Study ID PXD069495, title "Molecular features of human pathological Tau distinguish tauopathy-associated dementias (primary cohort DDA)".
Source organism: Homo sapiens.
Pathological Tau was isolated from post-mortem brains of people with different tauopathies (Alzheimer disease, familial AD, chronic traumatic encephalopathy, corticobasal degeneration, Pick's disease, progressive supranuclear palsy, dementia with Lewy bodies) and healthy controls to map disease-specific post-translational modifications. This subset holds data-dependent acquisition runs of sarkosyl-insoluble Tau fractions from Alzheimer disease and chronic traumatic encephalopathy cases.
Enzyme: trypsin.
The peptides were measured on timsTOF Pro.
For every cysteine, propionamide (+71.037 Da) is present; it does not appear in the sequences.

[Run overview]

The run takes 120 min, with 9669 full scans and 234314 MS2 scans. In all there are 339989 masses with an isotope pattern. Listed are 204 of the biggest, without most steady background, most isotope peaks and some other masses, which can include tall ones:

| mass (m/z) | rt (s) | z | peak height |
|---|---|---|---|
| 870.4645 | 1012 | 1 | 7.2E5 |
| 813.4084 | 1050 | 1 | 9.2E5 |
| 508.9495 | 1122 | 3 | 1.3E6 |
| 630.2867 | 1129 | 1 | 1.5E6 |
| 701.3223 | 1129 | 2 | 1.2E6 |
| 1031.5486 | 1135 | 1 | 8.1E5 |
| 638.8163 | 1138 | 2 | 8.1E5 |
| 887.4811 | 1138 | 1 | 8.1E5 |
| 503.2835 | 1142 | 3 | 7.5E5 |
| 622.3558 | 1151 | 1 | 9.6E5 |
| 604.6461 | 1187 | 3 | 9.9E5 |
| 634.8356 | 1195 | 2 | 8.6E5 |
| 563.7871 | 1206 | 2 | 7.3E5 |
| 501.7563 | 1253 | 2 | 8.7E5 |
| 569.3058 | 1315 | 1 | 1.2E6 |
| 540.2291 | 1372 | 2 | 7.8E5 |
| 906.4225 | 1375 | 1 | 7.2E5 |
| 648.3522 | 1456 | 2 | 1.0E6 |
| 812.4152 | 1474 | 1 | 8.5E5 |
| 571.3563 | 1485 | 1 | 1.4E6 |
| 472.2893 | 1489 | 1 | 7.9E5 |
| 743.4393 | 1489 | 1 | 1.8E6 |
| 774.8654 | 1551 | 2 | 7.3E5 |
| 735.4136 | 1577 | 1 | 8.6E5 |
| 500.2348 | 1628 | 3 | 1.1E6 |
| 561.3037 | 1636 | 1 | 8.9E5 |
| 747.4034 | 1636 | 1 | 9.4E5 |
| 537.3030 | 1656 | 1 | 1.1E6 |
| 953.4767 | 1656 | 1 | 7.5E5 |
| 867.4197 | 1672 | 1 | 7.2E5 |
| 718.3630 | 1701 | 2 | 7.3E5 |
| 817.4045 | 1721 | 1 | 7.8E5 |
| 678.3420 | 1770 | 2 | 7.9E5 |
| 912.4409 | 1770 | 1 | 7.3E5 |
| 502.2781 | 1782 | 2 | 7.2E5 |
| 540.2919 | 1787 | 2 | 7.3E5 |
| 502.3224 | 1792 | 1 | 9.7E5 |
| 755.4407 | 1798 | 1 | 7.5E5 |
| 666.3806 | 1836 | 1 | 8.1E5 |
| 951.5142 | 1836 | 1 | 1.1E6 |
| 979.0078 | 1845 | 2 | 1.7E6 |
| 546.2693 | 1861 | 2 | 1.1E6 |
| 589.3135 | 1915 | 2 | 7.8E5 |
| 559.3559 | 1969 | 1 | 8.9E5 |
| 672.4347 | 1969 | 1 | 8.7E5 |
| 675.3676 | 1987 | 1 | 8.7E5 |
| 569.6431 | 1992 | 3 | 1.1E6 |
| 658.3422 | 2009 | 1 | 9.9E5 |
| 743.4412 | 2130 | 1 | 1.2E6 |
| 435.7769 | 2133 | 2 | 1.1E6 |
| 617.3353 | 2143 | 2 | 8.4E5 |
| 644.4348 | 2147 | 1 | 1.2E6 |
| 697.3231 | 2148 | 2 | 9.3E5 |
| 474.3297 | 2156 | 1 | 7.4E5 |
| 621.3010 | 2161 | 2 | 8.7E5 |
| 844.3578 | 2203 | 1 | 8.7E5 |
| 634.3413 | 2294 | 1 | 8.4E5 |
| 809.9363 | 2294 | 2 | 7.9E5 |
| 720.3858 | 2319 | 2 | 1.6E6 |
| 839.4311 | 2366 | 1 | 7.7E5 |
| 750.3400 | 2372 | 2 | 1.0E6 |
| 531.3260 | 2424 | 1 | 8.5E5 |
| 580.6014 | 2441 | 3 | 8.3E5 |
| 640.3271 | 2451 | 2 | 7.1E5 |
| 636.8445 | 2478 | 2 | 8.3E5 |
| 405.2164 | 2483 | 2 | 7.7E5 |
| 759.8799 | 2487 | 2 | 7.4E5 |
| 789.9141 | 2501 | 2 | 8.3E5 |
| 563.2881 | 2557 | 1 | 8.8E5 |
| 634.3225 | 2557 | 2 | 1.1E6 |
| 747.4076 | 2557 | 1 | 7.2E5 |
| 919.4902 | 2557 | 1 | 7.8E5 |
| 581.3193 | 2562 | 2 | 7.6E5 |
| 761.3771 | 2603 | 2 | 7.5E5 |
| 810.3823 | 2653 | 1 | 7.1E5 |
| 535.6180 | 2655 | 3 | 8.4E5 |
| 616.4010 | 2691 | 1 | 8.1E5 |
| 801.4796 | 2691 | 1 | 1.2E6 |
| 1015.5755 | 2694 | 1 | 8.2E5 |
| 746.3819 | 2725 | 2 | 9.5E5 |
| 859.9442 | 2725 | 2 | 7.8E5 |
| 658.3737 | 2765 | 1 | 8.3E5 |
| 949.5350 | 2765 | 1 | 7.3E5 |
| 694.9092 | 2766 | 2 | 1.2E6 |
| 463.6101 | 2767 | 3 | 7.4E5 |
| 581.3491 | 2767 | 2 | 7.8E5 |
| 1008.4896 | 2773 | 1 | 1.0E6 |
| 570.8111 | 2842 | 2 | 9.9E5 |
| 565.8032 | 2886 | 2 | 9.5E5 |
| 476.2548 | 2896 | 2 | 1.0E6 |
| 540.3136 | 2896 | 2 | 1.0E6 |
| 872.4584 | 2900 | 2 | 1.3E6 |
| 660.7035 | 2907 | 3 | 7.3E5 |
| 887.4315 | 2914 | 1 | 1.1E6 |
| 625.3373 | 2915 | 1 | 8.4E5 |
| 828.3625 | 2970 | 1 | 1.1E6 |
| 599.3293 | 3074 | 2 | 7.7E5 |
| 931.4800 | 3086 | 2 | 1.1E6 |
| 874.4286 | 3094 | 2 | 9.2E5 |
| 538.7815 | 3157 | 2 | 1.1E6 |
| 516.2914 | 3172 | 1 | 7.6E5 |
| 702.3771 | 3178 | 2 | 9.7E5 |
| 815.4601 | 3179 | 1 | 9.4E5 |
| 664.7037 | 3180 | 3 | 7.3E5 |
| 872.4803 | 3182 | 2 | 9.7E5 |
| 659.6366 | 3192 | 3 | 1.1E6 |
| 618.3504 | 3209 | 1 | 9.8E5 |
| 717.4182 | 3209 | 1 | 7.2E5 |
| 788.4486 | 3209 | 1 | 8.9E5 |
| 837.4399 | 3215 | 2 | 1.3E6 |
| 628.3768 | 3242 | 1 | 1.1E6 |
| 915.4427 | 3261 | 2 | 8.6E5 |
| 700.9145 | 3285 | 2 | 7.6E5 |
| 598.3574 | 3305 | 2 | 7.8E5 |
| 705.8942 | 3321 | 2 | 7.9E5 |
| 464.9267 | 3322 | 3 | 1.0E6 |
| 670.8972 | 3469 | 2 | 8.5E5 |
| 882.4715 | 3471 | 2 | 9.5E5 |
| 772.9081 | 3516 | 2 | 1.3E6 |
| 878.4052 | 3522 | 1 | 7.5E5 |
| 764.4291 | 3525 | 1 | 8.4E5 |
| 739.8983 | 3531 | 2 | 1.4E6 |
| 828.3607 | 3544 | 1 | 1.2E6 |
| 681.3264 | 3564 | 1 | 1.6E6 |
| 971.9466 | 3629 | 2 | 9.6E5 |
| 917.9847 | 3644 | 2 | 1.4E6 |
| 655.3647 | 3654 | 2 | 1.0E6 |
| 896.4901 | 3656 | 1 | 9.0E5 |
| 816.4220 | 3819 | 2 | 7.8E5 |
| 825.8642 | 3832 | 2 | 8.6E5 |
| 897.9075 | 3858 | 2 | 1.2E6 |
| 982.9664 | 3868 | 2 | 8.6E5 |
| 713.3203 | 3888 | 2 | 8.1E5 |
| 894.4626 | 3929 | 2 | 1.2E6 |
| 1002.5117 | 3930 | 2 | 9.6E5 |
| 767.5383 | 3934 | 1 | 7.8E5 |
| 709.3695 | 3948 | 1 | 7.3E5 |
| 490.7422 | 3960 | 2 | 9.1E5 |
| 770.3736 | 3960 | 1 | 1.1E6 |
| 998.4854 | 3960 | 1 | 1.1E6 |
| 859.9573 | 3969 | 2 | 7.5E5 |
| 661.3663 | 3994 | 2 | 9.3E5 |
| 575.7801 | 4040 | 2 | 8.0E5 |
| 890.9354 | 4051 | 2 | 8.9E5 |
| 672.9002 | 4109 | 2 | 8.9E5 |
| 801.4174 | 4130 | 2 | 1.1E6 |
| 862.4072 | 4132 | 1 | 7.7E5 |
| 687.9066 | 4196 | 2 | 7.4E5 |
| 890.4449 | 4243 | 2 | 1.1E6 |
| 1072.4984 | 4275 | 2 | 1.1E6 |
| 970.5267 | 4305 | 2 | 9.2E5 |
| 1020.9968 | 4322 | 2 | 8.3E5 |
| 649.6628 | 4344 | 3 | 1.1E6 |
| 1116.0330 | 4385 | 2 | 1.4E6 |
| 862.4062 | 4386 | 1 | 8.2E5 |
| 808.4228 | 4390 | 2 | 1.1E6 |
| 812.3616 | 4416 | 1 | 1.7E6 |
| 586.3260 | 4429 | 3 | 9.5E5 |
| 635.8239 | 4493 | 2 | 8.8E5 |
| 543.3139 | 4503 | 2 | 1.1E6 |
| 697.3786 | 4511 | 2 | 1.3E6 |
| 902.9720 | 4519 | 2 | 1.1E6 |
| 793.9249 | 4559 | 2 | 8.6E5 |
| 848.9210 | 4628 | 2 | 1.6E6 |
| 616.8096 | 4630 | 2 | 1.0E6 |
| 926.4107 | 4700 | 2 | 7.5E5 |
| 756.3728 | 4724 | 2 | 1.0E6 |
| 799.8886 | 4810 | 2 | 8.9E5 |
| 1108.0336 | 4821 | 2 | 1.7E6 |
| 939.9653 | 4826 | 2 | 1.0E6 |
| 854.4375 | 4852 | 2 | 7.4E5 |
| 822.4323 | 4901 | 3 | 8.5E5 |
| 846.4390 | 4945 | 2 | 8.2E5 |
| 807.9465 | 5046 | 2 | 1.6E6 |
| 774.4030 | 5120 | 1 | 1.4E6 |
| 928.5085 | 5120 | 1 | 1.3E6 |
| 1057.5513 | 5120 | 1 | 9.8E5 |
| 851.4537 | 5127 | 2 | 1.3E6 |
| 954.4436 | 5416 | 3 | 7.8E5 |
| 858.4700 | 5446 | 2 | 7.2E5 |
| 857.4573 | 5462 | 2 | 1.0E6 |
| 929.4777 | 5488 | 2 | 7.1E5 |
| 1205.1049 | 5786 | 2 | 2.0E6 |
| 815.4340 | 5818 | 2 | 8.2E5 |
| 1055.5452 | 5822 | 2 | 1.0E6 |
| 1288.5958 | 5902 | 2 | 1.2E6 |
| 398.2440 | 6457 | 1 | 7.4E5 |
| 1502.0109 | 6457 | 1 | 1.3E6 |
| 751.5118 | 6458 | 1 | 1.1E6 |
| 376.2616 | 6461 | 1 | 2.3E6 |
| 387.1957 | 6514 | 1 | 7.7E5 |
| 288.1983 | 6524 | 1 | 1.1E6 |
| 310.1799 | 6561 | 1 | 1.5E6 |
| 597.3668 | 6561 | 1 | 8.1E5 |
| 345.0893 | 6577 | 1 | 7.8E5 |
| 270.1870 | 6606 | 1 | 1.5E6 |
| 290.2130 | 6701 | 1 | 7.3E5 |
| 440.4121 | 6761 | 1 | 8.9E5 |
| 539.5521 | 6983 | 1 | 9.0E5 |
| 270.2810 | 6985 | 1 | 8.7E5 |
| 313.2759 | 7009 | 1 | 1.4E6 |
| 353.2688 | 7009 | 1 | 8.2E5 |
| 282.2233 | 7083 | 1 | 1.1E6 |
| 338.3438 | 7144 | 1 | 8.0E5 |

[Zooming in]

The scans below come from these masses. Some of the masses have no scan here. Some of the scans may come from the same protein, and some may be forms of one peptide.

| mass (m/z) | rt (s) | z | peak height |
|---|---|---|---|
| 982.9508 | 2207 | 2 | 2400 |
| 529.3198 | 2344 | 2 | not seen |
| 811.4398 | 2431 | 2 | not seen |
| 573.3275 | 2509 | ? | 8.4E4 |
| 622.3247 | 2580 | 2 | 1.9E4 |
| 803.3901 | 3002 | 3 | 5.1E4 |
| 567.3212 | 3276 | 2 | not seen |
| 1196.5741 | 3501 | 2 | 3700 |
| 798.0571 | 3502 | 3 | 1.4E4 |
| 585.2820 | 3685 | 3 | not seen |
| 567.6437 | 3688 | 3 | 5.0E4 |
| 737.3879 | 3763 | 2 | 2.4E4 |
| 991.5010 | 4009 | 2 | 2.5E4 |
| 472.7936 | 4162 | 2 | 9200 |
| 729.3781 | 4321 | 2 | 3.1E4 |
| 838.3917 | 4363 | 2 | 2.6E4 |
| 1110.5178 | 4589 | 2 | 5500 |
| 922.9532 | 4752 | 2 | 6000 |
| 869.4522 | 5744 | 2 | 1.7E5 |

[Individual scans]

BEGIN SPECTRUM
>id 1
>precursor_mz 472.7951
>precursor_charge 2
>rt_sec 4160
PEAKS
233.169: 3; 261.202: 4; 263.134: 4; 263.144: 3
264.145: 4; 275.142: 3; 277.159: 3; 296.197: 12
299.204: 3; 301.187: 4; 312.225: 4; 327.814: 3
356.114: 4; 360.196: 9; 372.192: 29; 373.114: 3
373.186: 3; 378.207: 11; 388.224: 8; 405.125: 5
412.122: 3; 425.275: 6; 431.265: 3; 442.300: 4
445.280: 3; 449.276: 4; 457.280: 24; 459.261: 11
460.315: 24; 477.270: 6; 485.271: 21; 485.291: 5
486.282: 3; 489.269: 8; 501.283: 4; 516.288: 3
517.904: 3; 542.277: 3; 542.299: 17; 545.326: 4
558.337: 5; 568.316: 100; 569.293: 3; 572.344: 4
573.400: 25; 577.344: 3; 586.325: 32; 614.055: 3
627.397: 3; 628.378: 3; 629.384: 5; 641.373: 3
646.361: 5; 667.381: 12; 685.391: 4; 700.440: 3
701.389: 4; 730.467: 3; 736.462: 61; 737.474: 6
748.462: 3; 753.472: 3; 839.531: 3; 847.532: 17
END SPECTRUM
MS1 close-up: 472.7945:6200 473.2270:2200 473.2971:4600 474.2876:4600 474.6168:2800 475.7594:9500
Assigned peaks:
| m/z | ion |
|---|---|
| 233.17 | a2 |
| 372.19 | b3 |
| 442.30 | y4-H2O |
| 457.28 | a4 |
| 460.32 | y4 |
| 485.27 | b4 |
| 568.32 | b5-H2O |
| 573.40 | y5 |
| 586.33 | b5 |
| 667.38 | b6-H2O |
| 685.39 | b6 |
Assignment: IFE(-18.01)LTVIK
Estimated confidence: 80%
Source protein: CUGBP Elav-like family member 3 (CELF3, Q5SZQ8), if the peptide is right

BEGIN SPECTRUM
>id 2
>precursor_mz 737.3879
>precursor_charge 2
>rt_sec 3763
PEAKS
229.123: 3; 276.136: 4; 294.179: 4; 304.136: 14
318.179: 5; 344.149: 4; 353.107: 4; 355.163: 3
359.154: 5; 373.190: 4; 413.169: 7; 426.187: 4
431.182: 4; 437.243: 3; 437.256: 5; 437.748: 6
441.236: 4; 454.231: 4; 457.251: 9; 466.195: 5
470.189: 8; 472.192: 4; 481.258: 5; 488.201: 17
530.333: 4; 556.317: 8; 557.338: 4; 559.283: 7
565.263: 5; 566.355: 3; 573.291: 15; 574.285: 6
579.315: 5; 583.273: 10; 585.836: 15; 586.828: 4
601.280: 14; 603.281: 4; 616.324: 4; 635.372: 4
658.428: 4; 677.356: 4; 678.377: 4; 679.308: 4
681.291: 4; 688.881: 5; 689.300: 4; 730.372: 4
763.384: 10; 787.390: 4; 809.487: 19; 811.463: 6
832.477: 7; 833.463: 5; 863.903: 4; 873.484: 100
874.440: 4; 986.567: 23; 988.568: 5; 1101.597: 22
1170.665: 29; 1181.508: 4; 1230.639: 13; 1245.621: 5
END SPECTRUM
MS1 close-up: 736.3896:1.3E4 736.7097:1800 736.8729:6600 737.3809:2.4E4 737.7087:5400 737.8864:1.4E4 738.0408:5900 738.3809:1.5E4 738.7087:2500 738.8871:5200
Assigned peaks:
| m/z | ion |
|---|---|
| 318.18 | y3 |
| 355.16 | b4-H2O |
| 437.24 | y8²⁺ |
| 457.25 | internal IPVM(+15.99) |
| 470.19 | b5-H2O |
| 488.20 | b5 |
| 530.33 | y5 |
| 556.32 | internal PVM(+15.99)LV |
| 573.29 | a6 |
| 583.27 | b6-H2O |
| 601.28 | b6 |
| 677.36 | y6 |
| 809.49 | y8-CH4SO |
| 873.48 | y8 |
| 986.57 | y9 |
| 1101.60 | y10 |
| 1230.64 | y11 |
Assignment: GSVEDIPVM(+15.99)LVGNK
Estimated confidence: 99%
Source protein: GTP-binding protein Di-Ras1 (DIRAS1, O95057)

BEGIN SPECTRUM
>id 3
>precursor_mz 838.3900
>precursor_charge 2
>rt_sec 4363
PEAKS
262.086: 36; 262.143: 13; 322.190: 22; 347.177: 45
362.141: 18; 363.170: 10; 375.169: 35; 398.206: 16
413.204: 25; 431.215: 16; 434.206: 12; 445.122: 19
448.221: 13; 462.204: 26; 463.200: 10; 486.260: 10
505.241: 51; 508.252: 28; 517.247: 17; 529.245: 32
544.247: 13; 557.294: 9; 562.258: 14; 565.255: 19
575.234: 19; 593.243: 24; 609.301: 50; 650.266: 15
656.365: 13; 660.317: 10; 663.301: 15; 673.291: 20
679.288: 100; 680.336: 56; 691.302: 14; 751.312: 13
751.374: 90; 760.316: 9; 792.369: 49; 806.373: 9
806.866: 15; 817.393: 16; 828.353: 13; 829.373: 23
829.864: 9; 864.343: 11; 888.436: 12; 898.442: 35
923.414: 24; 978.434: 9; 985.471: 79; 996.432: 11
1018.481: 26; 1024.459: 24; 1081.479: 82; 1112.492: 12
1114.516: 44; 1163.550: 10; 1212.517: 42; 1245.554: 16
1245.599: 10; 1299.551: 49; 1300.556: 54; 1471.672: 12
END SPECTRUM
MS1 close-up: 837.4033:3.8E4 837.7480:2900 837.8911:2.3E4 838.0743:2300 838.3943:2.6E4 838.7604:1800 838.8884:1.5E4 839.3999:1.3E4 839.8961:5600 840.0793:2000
Assigned peaks:
| m/z | ion |
|---|---|
| 322.19 | y2 |
| 362.14 | internal TEM |
| 413.20 | b4-H2O |
| 431.22 | b4 |
| 508.25 | y4 |
| 544.25 | b5-H2O |
| 562.26 | b5 |
| 609.30 | y5 |
| 663.30 | y6-NH3 |
| 673.29 | b6-H2O |
| 679.29 | y12-NH3²⁺ |
| 680.34 | y6 |
| 691.30 | b6 |
| 751.37 | y7 |
| 760.32 | b7-H2O |
| 829.37 | p-H2O²⁺ |
| 829.86 | p-NH3²⁺ |
| 898.44 | y8 |
| 978.43 | b9-H2O |
| 985.47 | y9 |
| 996.43 | b9 |
| 1114.52 | y10 |
| 1245.55 | y11 |
Assignment: SITEMESFAATADFR
Estimated confidence: 99%
Source protein: Ras-related protein Ral-A (RALA, P11233)

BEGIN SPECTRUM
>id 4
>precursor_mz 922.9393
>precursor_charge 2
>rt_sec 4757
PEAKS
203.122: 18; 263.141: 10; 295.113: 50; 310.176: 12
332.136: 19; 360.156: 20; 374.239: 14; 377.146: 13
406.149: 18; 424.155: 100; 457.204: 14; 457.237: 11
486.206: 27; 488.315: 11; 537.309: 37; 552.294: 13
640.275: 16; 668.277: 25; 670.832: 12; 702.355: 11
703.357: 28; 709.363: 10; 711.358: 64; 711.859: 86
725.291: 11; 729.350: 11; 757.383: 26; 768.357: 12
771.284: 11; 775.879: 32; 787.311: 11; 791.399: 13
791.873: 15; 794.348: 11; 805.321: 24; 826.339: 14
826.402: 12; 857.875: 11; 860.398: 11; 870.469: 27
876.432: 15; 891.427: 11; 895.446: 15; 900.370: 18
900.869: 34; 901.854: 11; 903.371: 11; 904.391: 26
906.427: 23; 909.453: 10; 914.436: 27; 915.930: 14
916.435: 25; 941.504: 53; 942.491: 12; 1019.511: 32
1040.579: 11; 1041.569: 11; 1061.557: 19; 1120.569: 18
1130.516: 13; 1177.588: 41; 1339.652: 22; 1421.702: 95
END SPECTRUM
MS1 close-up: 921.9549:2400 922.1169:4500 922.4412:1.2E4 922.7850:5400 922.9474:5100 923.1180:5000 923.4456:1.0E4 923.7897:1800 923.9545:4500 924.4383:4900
Assigned peaks:
| m/z | ion |
|---|---|
| 295.11 | b2 |
| 360.16 | b3-CH4SO |
| 406.15 | b3-H2O |
| 424.16 | b3 |
| 457.20 | b4-CH4SO |
| 488.32 | y4 |
| 640.28 | a5 |
| 668.28 | b5 |
| 702.36 | y12-H2O²⁺ |
| 711.36 | y12²⁺ |
| 711.86 | y12²⁺ isotope |
| 725.29 | b6 |
| 775.88 | y13²⁺ |
| 791.40 | y6 |
| 826.34 | b7 |
| 906.43 | y7 |
| 914.44 | p-NH3²⁺ |
| 1019.51 | y8 |
| 1120.57 | y9 |
| 1177.59 | y10 |
| 1421.70 | y12 |
Assignment: M(+15.99)FEPFGTIDECTVLR
Estimated confidence: 99%
Source protein: CUGBP Elav-like family member 3 (CELF3, Q5SZQ8)

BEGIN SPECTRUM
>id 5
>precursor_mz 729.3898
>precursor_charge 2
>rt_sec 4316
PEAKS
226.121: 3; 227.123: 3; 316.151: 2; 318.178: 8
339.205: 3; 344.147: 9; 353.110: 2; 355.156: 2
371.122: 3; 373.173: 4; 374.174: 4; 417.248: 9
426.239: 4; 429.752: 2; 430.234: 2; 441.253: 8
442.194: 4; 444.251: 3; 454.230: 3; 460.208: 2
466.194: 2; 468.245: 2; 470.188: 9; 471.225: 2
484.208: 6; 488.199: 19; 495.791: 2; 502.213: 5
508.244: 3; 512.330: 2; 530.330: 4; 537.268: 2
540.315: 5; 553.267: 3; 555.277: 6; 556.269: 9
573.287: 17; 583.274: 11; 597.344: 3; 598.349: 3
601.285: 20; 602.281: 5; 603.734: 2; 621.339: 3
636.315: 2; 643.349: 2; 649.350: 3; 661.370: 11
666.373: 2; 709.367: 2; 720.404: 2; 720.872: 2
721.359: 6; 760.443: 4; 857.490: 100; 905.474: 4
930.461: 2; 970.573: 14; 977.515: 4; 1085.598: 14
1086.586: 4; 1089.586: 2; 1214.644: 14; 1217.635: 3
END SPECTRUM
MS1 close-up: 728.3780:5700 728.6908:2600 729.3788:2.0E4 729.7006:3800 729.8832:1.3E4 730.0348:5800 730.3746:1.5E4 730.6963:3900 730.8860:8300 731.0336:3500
Compared with scan 2, the neutral mass is about 16.00 Da lighter. Shared peaks include scan 2's b5, b6, y3 and y5. Moved by the same mass: that scan's y6 to 661.37, y8 to 857.49, y9 to 970.57, y10 to 1085.60, y11 to 1214.64.
Assigned peaks:
| m/z | ion |
|---|---|
| 226.12 | b3-H2O |
| 316.15 | internal SVE |
| 318.18 | y3 |
| 344.15 | internal VED |
| 355.16 | b4-H2O |
| 373.17 | b4 |
| 417.25 | y4 |
| 441.25 | internal IPVM |
| 470.19 | b5-H2O |
| 488.20 | b5 |
| 530.33 | y5 |
| 573.29 | a6 |
| 583.27 | b6-H2O |
| 597.34 | internal PVMLVG |
| 601.29 | b6 |
| 661.37 | y6 |
| 720.87 | p-NH3²⁺ |
| 760.44 | y7 |
| 857.49 | y8 |
| 970.57 | y9 |
| 1085.60 | y10 |
| 1214.64 | y11 |
Assignment: GSVEDIPVMLVGNK
Estimated confidence: 99%
Source protein: GTP-binding protein Di-Ras1 (DIRAS1, O95057)

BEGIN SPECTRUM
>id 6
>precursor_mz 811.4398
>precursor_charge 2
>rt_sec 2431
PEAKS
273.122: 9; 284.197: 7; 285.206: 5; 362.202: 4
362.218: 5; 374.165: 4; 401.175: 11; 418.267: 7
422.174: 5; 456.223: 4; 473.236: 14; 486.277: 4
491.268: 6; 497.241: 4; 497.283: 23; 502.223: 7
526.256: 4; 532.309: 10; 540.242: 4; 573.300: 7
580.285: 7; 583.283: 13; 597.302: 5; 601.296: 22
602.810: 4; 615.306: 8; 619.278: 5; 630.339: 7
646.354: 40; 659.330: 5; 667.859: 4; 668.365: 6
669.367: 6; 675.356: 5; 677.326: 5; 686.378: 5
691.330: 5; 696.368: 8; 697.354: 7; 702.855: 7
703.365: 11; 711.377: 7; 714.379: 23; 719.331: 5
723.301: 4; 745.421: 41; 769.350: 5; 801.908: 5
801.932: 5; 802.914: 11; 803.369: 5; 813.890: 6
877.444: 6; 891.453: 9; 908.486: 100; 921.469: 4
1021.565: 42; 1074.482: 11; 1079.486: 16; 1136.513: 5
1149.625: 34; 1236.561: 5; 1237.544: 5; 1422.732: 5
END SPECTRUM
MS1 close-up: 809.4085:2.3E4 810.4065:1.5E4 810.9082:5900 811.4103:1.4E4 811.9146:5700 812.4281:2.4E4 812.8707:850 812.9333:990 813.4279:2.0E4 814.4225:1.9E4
Assigned peaks:
| m/z | ion |
|---|---|
| 273.12 | internal SGQ |
| 374.17 | internal TSGQ |
| 418.27 | y4 |
| 473.24 | b5 |
| 532.31 | y5 |
| 573.30 | a6 |
| 583.28 | b6-H2O |
| 601.30 | b6 |
| 630.34 | y11-H2O²⁺ |
| 646.35 | y6 |
| 667.86 | y12²⁺ |
| 668.37 | y12²⁺ isotope |
| 696.37 | b7-H2O |
| 697.35 | b7-NH3 |
| 702.86 | y13-NH3²⁺ |
| 711.38 | y13²⁺ |
| 714.38 | b7 |
| 745.42 | y7 |
| 802.91 | p-NH3²⁺ |
| 877.44 | b8 |
| 891.45 | y8-NH3 |
| 908.49 | y8 |
| 1021.57 | y9 |
| 1149.63 | y10 |
Assignment: VTSGQQIYVNNALSK
Estimated confidence: 99%
Source protein: NACHT and WD repeat domain-containing protein 2 (NWD2, Q9ULI1)

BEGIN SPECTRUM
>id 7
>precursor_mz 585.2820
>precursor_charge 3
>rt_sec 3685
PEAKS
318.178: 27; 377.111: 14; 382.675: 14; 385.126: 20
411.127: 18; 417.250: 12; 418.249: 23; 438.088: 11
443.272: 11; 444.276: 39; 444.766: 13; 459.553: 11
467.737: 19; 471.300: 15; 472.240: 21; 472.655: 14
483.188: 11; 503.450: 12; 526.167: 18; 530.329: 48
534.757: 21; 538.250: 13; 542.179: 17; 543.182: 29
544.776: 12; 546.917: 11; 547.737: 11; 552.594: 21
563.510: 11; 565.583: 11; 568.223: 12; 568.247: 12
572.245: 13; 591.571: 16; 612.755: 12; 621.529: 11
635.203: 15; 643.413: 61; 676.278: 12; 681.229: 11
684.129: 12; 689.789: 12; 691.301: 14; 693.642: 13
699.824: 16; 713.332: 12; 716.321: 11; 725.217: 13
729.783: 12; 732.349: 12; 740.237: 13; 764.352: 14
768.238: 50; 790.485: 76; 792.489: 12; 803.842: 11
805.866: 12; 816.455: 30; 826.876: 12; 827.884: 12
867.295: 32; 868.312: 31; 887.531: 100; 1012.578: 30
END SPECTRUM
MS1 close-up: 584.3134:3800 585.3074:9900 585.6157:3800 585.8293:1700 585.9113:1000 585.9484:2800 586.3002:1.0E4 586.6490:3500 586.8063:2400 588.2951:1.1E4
Assigned peaks:
| m/z | ion |
|---|---|
| 318.18 | y3 |
| 417.25 | y4 |
| 444.28 | y8²⁺ |
| 471.30 | internal PFLL |
| 472.24 | b4 |
| 530.33 | y5 |
| 612.76 | b10²⁺ |
| 643.41 | y6 |
| 740.24 | a6 |
| 768.24 | b6 |
| 790.49 | y7 |
| 827.88 | y14²⁺ |
| 867.30 | b7 |
| 887.53 | y8 |
Assignment: VKEDENVPFLLVGNK with an iron(III) ion in place of three protons (+52.911 Da) (unlocalised)
Estimated confidence: 90%
Source protein: Ras-related protein Ral-A (RALA, P11233)

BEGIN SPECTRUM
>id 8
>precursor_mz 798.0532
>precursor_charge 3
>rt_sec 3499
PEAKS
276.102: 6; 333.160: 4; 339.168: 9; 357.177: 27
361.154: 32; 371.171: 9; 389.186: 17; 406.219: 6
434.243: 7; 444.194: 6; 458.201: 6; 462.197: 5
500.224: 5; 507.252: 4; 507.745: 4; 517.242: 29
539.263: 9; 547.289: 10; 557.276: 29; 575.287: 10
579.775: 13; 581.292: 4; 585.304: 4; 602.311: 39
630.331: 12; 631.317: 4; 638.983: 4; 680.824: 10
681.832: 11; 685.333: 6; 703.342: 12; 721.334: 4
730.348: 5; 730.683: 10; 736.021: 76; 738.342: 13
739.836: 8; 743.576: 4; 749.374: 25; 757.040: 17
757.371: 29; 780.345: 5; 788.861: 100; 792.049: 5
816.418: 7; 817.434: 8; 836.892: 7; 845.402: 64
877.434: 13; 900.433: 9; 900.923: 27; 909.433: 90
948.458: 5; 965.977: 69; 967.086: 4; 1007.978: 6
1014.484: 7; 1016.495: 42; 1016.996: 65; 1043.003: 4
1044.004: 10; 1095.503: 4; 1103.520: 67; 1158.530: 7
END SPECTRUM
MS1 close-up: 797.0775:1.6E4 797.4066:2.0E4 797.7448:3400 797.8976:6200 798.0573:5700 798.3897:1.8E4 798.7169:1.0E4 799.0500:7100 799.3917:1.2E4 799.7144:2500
Assigned peaks:
| m/z | ion |
|---|---|
| 276.10 | internal CT |
| 333.16 | a3 |
| 361.15 | b3 |
| 371.17 | internal CTL-H2O |
| 389.19 | internal CTL |
| 444.19 | b4-H2O |
| 462.20 | b4 |
| 500.22 | internal SHQF |
| 507.75 | y8²⁺ |
| 517.24 | internal CTLQ |
| 547.29 | a5 |
| 557.28 | b5-H2O |
| 575.29 | b5 |
| 579.78 | y10²⁺ |
| 602.31 | y5 |
| 680.82 | y12²⁺ |
| 685.33 | b6-H2O |
| 703.34 | b6 |
| 736.02 | y19³⁺ |
| 738.34 | y13²⁺ |
| 749.37 | y6 |
| 780.35 | y14-NH3²⁺ |
| 788.86 | y14²⁺ |
| 792.05 | p-H2O³⁺ |
| 816.42 | b7 |
| 836.89 | y15-NH3²⁺ |
| 845.40 | y15²⁺ |
| 877.43 | y7 |
| 900.92 | y16-NH3²⁺ |
| 909.43 | y16²⁺ |
| 965.98 | y17²⁺ |
| 1007.98 | y18-NH3²⁺ |
| 1014.48 | y8 |
| 1016.50 | y18²⁺ |
| 1017.00 | y18²⁺ isotope |
| 1103.52 | y19²⁺ |
Assignment: SVCTLQITDTTGSHQFPAMQR
Estimated confidence: 99%
Source protein: GTP-binding protein Di-Ras1 (DIRAS1, O95057)

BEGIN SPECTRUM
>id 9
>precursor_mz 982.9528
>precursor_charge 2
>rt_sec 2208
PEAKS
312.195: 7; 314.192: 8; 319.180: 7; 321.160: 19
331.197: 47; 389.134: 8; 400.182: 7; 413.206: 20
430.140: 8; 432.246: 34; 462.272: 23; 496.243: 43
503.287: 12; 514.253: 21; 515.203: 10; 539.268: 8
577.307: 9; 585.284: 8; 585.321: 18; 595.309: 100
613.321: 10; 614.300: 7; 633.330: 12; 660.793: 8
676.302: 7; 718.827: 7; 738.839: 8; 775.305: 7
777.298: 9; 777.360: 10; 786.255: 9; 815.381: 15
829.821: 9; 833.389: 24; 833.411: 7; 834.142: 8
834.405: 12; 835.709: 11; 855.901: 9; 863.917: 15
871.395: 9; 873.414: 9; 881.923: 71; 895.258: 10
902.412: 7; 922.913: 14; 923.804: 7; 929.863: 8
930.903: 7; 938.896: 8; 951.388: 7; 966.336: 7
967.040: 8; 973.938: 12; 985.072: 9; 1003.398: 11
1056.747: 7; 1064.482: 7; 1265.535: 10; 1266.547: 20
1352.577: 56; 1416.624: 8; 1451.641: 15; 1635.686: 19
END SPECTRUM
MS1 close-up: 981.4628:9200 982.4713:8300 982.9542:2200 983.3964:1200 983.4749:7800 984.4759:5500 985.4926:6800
Assigned peaks:
| m/z | ion |
|---|---|
| 312.20 | internal PIT |
| 331.20 | y3 |
| 413.21 | b4 |
| 432.25 | y4 |
| 496.24 | b5-H2O |
| 503.29 | y5 |
| 514.25 | b5 |
| 585.32 | a6 |
| 595.31 | b6-H2O |
| 613.32 | b6 |
| 815.38 | b8 |
| 833.39 | y8 |
| 873.41 | y17-NH3²⁺ |
| 881.92 | y17²⁺ |
| 902.41 | b9 |
| 973.94 | p-H2O²⁺ |
| 1265.54 | y12 |
| 1352.58 | y13 |
| 1451.64 | y14 |
Assignment: DSPITVSDSTESNEATPSK
Estimated confidence: 99%
Source protein: NACHT and WD repeat domain-containing protein 2 (NWD2, Q9ULI1)

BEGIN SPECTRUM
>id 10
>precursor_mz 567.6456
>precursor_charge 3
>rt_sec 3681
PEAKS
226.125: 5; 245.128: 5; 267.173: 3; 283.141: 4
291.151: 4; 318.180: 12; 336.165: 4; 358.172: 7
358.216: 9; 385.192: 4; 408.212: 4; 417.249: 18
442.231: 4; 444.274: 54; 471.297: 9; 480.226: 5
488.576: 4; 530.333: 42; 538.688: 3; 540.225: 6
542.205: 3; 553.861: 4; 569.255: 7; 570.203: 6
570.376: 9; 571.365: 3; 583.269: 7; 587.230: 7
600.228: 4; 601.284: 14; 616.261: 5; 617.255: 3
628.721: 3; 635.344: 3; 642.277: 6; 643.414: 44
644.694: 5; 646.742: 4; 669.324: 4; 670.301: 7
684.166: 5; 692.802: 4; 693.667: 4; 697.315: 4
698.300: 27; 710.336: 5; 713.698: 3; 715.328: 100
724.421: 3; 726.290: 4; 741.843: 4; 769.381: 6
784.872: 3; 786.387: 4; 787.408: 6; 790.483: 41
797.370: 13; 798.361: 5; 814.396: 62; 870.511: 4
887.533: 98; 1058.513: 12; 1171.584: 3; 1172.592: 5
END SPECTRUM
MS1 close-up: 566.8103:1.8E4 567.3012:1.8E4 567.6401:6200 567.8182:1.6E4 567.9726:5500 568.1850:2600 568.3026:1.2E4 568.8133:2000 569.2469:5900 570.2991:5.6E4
Relative to scan 7, this peptide measures about 52.91 Da lighter. Recurring here: that scan's y3, y4, y5, y6, y7, y8 and y8²⁺. Shifted by that mass: that scan's b6 to 715.33, b7 to 814.40.
Assigned peaks:
| m/z | ion |
|---|---|
| 245.13 | internal PF |
| 318.18 | y3 |
| 358.17 | b6²⁺ |
| 358.22 | internal PFL |
| 417.25 | y4 |
| 444.27 | y8²⁺ |
| 471.30 | internal PFLL |
| 530.33 | y5 |
| 583.27 | b5-H2O |
| 601.28 | b5 |
| 643.41 | y6 |
| 697.32 | b6-H2O |
| 698.30 | b6-NH3 |
| 715.33 | b6 |
| 790.48 | y7 |
| 797.37 | b7-NH3 |
| 814.40 | b7 |
| 870.51 | y8-NH3 |
| 887.53 | y8 |
| 1058.51 | b9 |
| 1171.58 | b10 |
Assignment: VKEDENVPFLLVGNK
Estimated confidence: 99%
Source protein: Ras-related protein Ral-A (RALA, P11233)

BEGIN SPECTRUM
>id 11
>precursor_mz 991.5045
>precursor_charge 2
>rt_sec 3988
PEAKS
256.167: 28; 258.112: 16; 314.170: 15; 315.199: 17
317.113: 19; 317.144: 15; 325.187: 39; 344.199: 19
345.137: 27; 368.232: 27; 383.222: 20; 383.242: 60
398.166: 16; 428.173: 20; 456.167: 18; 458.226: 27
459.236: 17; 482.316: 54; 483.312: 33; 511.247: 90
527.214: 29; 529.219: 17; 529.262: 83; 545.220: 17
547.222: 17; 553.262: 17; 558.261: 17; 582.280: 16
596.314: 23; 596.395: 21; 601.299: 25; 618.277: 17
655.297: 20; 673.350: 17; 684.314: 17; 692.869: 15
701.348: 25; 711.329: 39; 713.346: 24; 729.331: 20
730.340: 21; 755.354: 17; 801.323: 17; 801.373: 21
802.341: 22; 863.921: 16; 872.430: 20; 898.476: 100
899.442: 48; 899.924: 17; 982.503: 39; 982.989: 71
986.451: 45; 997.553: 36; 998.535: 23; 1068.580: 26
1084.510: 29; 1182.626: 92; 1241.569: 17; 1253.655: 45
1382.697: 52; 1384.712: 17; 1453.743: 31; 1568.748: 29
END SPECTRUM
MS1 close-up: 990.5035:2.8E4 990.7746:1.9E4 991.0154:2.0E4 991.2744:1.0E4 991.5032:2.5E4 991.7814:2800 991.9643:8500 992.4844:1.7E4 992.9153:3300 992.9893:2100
Assigned peaks:
| m/z | ion |
|---|---|
| 256.17 | b3 |
| 325.19 | b4-H2O |
| 345.14 | internal ASAD |
| 383.24 | y3 |
| 482.32 | y4 |
| 511.25 | b6-H2O |
| 529.26 | b6 |
| 582.28 | b7-H2O |
| 701.35 | a8 |
| 711.33 | b8-H2O |
| 729.33 | b8 |
| 863.92 | y16²⁺ |
| 898.48 | y7 |
| 899.44 | y17²⁺ |
| 982.50 | p-H2O²⁺ |
| 982.99 | p-NH3²⁺ |
| 997.55 | y8 |
| 1068.58 | y9 |
| 1084.51 | b12 |
| 1182.63 | y10 |
| 1241.57 | b13-NH3 |
| 1253.66 | y11 |
| 1382.70 | y12 |
| 1453.74 | y13 |
| 1568.75 | y14 |
Assignment: ALASADAEANAVCEIVHVK
Estimated confidence: 99%
Source protein: Rho guanine nucleotide exchange factor TIAM1 (TIAM1, Q13009)

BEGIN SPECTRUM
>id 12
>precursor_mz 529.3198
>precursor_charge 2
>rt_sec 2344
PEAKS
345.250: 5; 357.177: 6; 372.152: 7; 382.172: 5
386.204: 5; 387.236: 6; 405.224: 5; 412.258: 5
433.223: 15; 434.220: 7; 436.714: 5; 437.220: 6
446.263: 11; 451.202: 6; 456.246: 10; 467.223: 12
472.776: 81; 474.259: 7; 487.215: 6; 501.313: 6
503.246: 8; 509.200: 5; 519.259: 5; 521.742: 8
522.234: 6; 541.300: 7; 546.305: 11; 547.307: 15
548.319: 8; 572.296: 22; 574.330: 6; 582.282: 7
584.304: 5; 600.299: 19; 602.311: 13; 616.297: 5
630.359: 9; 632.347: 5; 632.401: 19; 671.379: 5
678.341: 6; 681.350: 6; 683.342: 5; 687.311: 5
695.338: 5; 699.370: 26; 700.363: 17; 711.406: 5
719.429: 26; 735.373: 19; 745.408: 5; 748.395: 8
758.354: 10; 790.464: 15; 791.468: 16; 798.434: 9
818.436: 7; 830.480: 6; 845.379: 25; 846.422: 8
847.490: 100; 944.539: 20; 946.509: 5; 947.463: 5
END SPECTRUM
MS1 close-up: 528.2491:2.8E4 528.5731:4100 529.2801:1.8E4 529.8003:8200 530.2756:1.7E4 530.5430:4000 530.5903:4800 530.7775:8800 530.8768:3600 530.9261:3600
Assigned peaks:
| m/z | ion |
|---|---|
| 345.25 | y3 |
| 472.78 | y10²⁺ |
| 487.22 | internal PGASSS |
| 582.28 | b7-H2O |
| 600.30 | b7 |
| 632.40 | y6 |
| 719.43 | y7 |
| 790.46 | y8 |
| 847.49 | y9 |
| 944.54 | y10 |
Assignment: LPGASSSLVVK
Estimated confidence: 99%
Source protein: CUGBP Elav-like family member 3 (CELF3, Q5SZQ8)

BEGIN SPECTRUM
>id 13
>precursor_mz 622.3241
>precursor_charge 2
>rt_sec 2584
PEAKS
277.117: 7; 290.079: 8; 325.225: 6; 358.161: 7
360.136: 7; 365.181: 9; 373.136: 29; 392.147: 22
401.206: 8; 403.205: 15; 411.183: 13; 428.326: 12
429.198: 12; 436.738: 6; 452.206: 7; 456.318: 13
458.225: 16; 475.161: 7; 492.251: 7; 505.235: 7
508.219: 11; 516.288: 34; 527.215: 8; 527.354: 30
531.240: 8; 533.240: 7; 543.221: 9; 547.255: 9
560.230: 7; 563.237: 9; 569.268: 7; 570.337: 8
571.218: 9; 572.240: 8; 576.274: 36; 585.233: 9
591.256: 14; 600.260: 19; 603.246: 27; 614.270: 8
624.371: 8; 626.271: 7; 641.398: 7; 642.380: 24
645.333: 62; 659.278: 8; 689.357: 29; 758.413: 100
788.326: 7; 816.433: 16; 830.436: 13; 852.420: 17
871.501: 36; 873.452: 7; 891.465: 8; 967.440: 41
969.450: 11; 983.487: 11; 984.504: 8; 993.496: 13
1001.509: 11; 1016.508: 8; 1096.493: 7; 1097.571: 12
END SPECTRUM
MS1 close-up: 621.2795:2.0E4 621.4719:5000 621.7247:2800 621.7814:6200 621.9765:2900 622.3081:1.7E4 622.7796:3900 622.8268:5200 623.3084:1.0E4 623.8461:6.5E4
Assigned peaks:
| m/z | ion |
|---|---|
| 358.16 | internal DEI |
| 373.14 | b4 |
| 403.21 | y3 |
| 516.29 | y4 |
| 645.33 | y5 |
| 758.41 | y6 |
| 871.50 | y7 |
Assignment: AGDEILEINNR
Estimated confidence: 99%
Source protein: Rho guanine nucleotide exchange factor TIAM1 (TIAM1, Q13009)
Probably co-isolated: FEDYLNAESR [z=2] - b2 277.12, b3 392.15, y5 576.27, y6 689.36, y7 852.42, y9 1096.49

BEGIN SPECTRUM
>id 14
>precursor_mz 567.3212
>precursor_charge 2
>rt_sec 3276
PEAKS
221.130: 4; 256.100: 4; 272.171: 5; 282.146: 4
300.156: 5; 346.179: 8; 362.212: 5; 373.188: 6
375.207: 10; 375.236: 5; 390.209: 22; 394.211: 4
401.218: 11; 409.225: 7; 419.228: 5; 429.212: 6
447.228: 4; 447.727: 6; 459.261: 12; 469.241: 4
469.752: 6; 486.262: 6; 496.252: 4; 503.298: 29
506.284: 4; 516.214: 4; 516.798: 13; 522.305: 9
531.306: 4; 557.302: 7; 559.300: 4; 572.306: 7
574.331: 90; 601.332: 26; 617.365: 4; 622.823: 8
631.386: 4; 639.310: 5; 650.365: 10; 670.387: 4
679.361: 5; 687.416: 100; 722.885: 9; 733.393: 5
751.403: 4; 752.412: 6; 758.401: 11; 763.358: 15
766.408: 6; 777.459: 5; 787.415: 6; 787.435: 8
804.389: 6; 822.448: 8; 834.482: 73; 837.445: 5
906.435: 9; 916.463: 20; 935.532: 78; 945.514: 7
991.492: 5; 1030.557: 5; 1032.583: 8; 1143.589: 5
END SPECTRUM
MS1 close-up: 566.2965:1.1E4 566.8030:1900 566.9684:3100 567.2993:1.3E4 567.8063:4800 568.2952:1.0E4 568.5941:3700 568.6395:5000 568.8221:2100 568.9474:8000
Assigned peaks:
| m/z | ion |
|---|---|
| 282.15 | b3-H2O |
| 300.16 | b3 |
| 346.18 | internal PTF |
| 373.19 | y3-NH3 |
| 390.21 | y3 |
| 419.23 | a4 |
| 429.21 | b4-H2O |
| 447.23 | b4 |
| 459.26 | y8-H2O²⁺ |
| 486.26 | y4-NH3 |
| 503.30 | y4 |
| 516.80 | y9²⁺ |
| 557.30 | y5-NH3 |
| 574.33 | y5 |
| 670.39 | y6-NH3 |
| 687.42 | y6 |
| 834.48 | y7 |
| 935.53 | y8 |
| 1032.58 | y9 |
Assignment: TPTFLALSQR
Estimated confidence: 99%
Source protein: NACHT and WD repeat domain-containing protein 2 (NWD2, Q9ULI1)

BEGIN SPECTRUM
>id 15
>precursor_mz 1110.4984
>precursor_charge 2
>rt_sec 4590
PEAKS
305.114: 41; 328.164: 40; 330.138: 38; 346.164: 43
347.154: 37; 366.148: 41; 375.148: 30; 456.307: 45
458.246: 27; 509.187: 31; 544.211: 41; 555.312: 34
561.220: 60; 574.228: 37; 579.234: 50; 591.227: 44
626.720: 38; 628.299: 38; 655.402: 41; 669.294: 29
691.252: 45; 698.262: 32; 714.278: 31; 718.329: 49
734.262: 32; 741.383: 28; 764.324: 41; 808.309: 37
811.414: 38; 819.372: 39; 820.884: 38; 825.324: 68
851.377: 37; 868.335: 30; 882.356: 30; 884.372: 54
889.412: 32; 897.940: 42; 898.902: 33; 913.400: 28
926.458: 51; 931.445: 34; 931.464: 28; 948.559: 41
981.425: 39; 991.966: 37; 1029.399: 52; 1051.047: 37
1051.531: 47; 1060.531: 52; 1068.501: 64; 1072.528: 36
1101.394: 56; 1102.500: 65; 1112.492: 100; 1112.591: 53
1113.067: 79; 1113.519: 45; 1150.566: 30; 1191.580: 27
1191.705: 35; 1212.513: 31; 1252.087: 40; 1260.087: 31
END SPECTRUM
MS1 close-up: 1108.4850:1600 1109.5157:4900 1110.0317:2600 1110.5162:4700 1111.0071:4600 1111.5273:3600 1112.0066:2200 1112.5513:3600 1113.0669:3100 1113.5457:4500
Assigned peaks:
| m/z | ion |
|---|---|
| 347.15 | a4 |
| 375.15 | b4 |
| 561.22 | b6 |
| 718.33 | y6 |
| 825.32 | b8 |
| 882.36 | b9 |
| 1029.40 | b10 |
| 1191.58 | y11 |
Assignment: SDTAADTYGFSLSSVEEDGIR
Estimated confidence: 90%
Source protein: Rho guanine nucleotide exchange factor TIAM1 (TIAM1, Q13009)

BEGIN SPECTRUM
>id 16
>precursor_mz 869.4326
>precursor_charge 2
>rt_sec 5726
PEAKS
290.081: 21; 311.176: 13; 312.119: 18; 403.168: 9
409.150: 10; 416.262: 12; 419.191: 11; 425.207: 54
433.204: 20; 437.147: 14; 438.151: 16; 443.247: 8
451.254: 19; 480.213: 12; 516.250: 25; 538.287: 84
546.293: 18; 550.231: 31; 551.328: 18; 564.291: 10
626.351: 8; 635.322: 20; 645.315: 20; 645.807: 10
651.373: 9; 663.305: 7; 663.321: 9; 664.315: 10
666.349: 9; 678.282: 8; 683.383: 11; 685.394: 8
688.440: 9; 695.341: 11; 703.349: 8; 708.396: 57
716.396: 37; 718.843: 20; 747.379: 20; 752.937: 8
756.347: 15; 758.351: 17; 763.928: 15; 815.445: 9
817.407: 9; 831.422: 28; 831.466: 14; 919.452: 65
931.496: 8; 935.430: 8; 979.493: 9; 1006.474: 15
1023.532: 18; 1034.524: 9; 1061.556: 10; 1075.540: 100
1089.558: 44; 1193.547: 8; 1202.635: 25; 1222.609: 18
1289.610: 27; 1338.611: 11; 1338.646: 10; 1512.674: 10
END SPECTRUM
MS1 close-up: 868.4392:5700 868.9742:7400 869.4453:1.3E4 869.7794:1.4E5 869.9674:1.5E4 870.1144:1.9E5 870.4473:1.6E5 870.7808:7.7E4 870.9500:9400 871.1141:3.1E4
Assigned peaks:
| m/z | ion |
|---|---|
| 403.17 | internal ICD |
| 433.20 | y3 |
| 437.15 | internal CDF |
| 516.25 | b4 |
| 546.29 | y4 |
| 550.23 | internal ICDF |
| 635.32 | a5 |
| 645.32 | b5-H2O |
| 663.32 | b5 |
| 716.40 | y6 |
| 756.35 | y12²⁺ |
| 831.42 | y7 |
| 1075.54 | y9 |
| 1222.61 | y10 |
Assignment: LICDFPFDGLLEER
Estimated confidence: 99%
Source protein: Vam6/Vps39-like protein (VPS39, Q96JC1)
Probably co-isolated: IVVQGEPGDDFYIITEGTASVLQR [z=3] - y3 416.26, b6 626.35, y8 831.47, y10 1061.56

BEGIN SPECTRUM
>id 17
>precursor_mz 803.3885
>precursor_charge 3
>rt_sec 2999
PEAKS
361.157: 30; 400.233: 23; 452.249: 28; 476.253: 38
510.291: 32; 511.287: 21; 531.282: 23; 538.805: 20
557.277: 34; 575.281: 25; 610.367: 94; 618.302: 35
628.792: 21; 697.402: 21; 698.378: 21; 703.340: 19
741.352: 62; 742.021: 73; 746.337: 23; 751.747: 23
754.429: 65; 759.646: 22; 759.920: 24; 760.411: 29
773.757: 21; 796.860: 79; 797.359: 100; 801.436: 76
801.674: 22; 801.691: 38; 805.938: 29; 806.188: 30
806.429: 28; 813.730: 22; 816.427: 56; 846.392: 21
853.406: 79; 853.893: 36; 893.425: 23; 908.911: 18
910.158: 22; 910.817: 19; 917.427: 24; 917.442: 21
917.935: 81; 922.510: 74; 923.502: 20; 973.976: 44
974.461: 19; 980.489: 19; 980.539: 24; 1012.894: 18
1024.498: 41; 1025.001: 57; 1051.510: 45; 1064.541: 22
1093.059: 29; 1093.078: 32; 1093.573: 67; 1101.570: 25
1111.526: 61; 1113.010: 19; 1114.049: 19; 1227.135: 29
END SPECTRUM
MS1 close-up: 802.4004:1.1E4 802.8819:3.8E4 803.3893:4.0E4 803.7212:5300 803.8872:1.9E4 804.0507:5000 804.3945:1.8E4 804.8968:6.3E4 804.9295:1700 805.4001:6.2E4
Against scan 8, this peptide measures about 16.01 Da heavier. Recurring here: that scan's b3, b5, b6 and b7. Moved by the same mass, divided by the ion's charge: that scan's y7 to 893.43, y13²⁺ to 746.34, y14²⁺ to 796.86, y15²⁺ to 853.41, y16²⁺ to 917.43.
Assigned peaks:
| m/z | ion |
|---|---|
| 361.16 | b3 |
| 557.28 | b5-H2O |
| 575.28 | b5 |
| 618.30 | y5 |
| 703.34 | b6 |
| 741.35 | y19³⁺ |
| 746.34 | y13²⁺ |
| 796.86 | y14²⁺ |
| 797.36 | y14²⁺ isotope |
| 816.43 | b7 |
| 853.41 | y15²⁺ |
| 893.43 | y7 |
| 908.91 | y16-NH3²⁺ |
| 917.43 | y16²⁺ |
| 973.98 | y17²⁺ |
| 1024.50 | y18²⁺ |
| 1025.00 | y18²⁺ isotope |
| 1111.53 | y19²⁺ |
Assignment: SVCTLQITDTTGSHQFPAM(+15.99)QR
Estimated confidence: 90%
Source protein: GTP-binding protein Di-Ras1 (DIRAS1, O95057)

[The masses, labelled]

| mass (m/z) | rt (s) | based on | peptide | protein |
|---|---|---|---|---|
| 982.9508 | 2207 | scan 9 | DSPITVSDSTESNEATPSK | NWD2 |
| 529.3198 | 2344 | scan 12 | LPGASSSLVVK | CELF3 |
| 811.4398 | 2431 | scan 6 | VTSGQQIYVNNALSK | NWD2 |
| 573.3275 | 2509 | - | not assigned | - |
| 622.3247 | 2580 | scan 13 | AGDEILEINNR | TIAM1 |
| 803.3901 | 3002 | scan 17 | SVCTLQITDTTGSHQFPAM(+15.99)QR | DIRAS1 |
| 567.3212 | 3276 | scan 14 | TPTFLALSQR | NWD2 |
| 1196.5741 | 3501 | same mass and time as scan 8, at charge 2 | SVCTLQITDTTGSHQFPAMQR | DIRAS1 |
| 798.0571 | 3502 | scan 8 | SVCTLQITDTTGSHQFPAMQR | DIRAS1 |
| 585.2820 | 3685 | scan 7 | VKEDENVPFLLVGNK, carrying an iron(III) ion in place of three protons (+52.911 Da) at an undetermined site | RALA |
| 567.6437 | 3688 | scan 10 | VKEDENVPFLLVGNK | RALA |
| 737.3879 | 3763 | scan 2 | GSVEDIPVM(+15.99)LVGNK | DIRAS1 |
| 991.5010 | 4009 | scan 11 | ALASADAEANAVCEIVHVK | TIAM1 |
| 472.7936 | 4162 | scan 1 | IFE(-18.01)LTVIK (uncertain) | CELF3, if the peptide is right |
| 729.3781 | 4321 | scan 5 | GSVEDIPVMLVGNK | DIRAS1 |
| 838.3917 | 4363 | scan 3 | SITEMESFAATADFR | RALA |
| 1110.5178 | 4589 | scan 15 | SDTAADTYGFSLSSVEEDGIR | TIAM1 |
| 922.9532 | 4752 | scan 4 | M(+15.99)FEPFGTIDECTVLR | CELF3 |
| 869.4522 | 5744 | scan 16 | LICDFPFDGLLEER | VPS39 |

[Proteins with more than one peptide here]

- Scans 2, 5, 8 and 17: 2 peptides of GTP-binding protein Di-Ras1 (DIRAS1, O95057). These scans cover residues 53-73 and 109-122 of its 198 residues.
- Scans 3, 7 and 10: 2 peptides of Ras-related protein Ral-A (RALA, P11233). These scans cover residues 94-108 and 114-128 of its 206 residues.
- Scans 4 and 12: 2 peptides of CUGBP Elav-like family member 3 (CELF3, Q5SZQ8). These scans cover residues 114-128 and 161-171 of its 465 residues. Scan 1 may belong here too.
- Scans 6, 9 and 14: 3 peptides of NACHT and WD repeat domain-containing protein 2 (NWD2, Q9ULI1). These scans cover residues 592-606, 1618-1627 and 1700-1718 of its 1742 residues.
- Scans 11, 13 and 15: 3 peptides of Rho guanine nucleotide exchange factor TIAM1 (TIAM1, Q13009). These scans cover residues 851-871, 891-901 and 1344-1362 of its 1591 residues.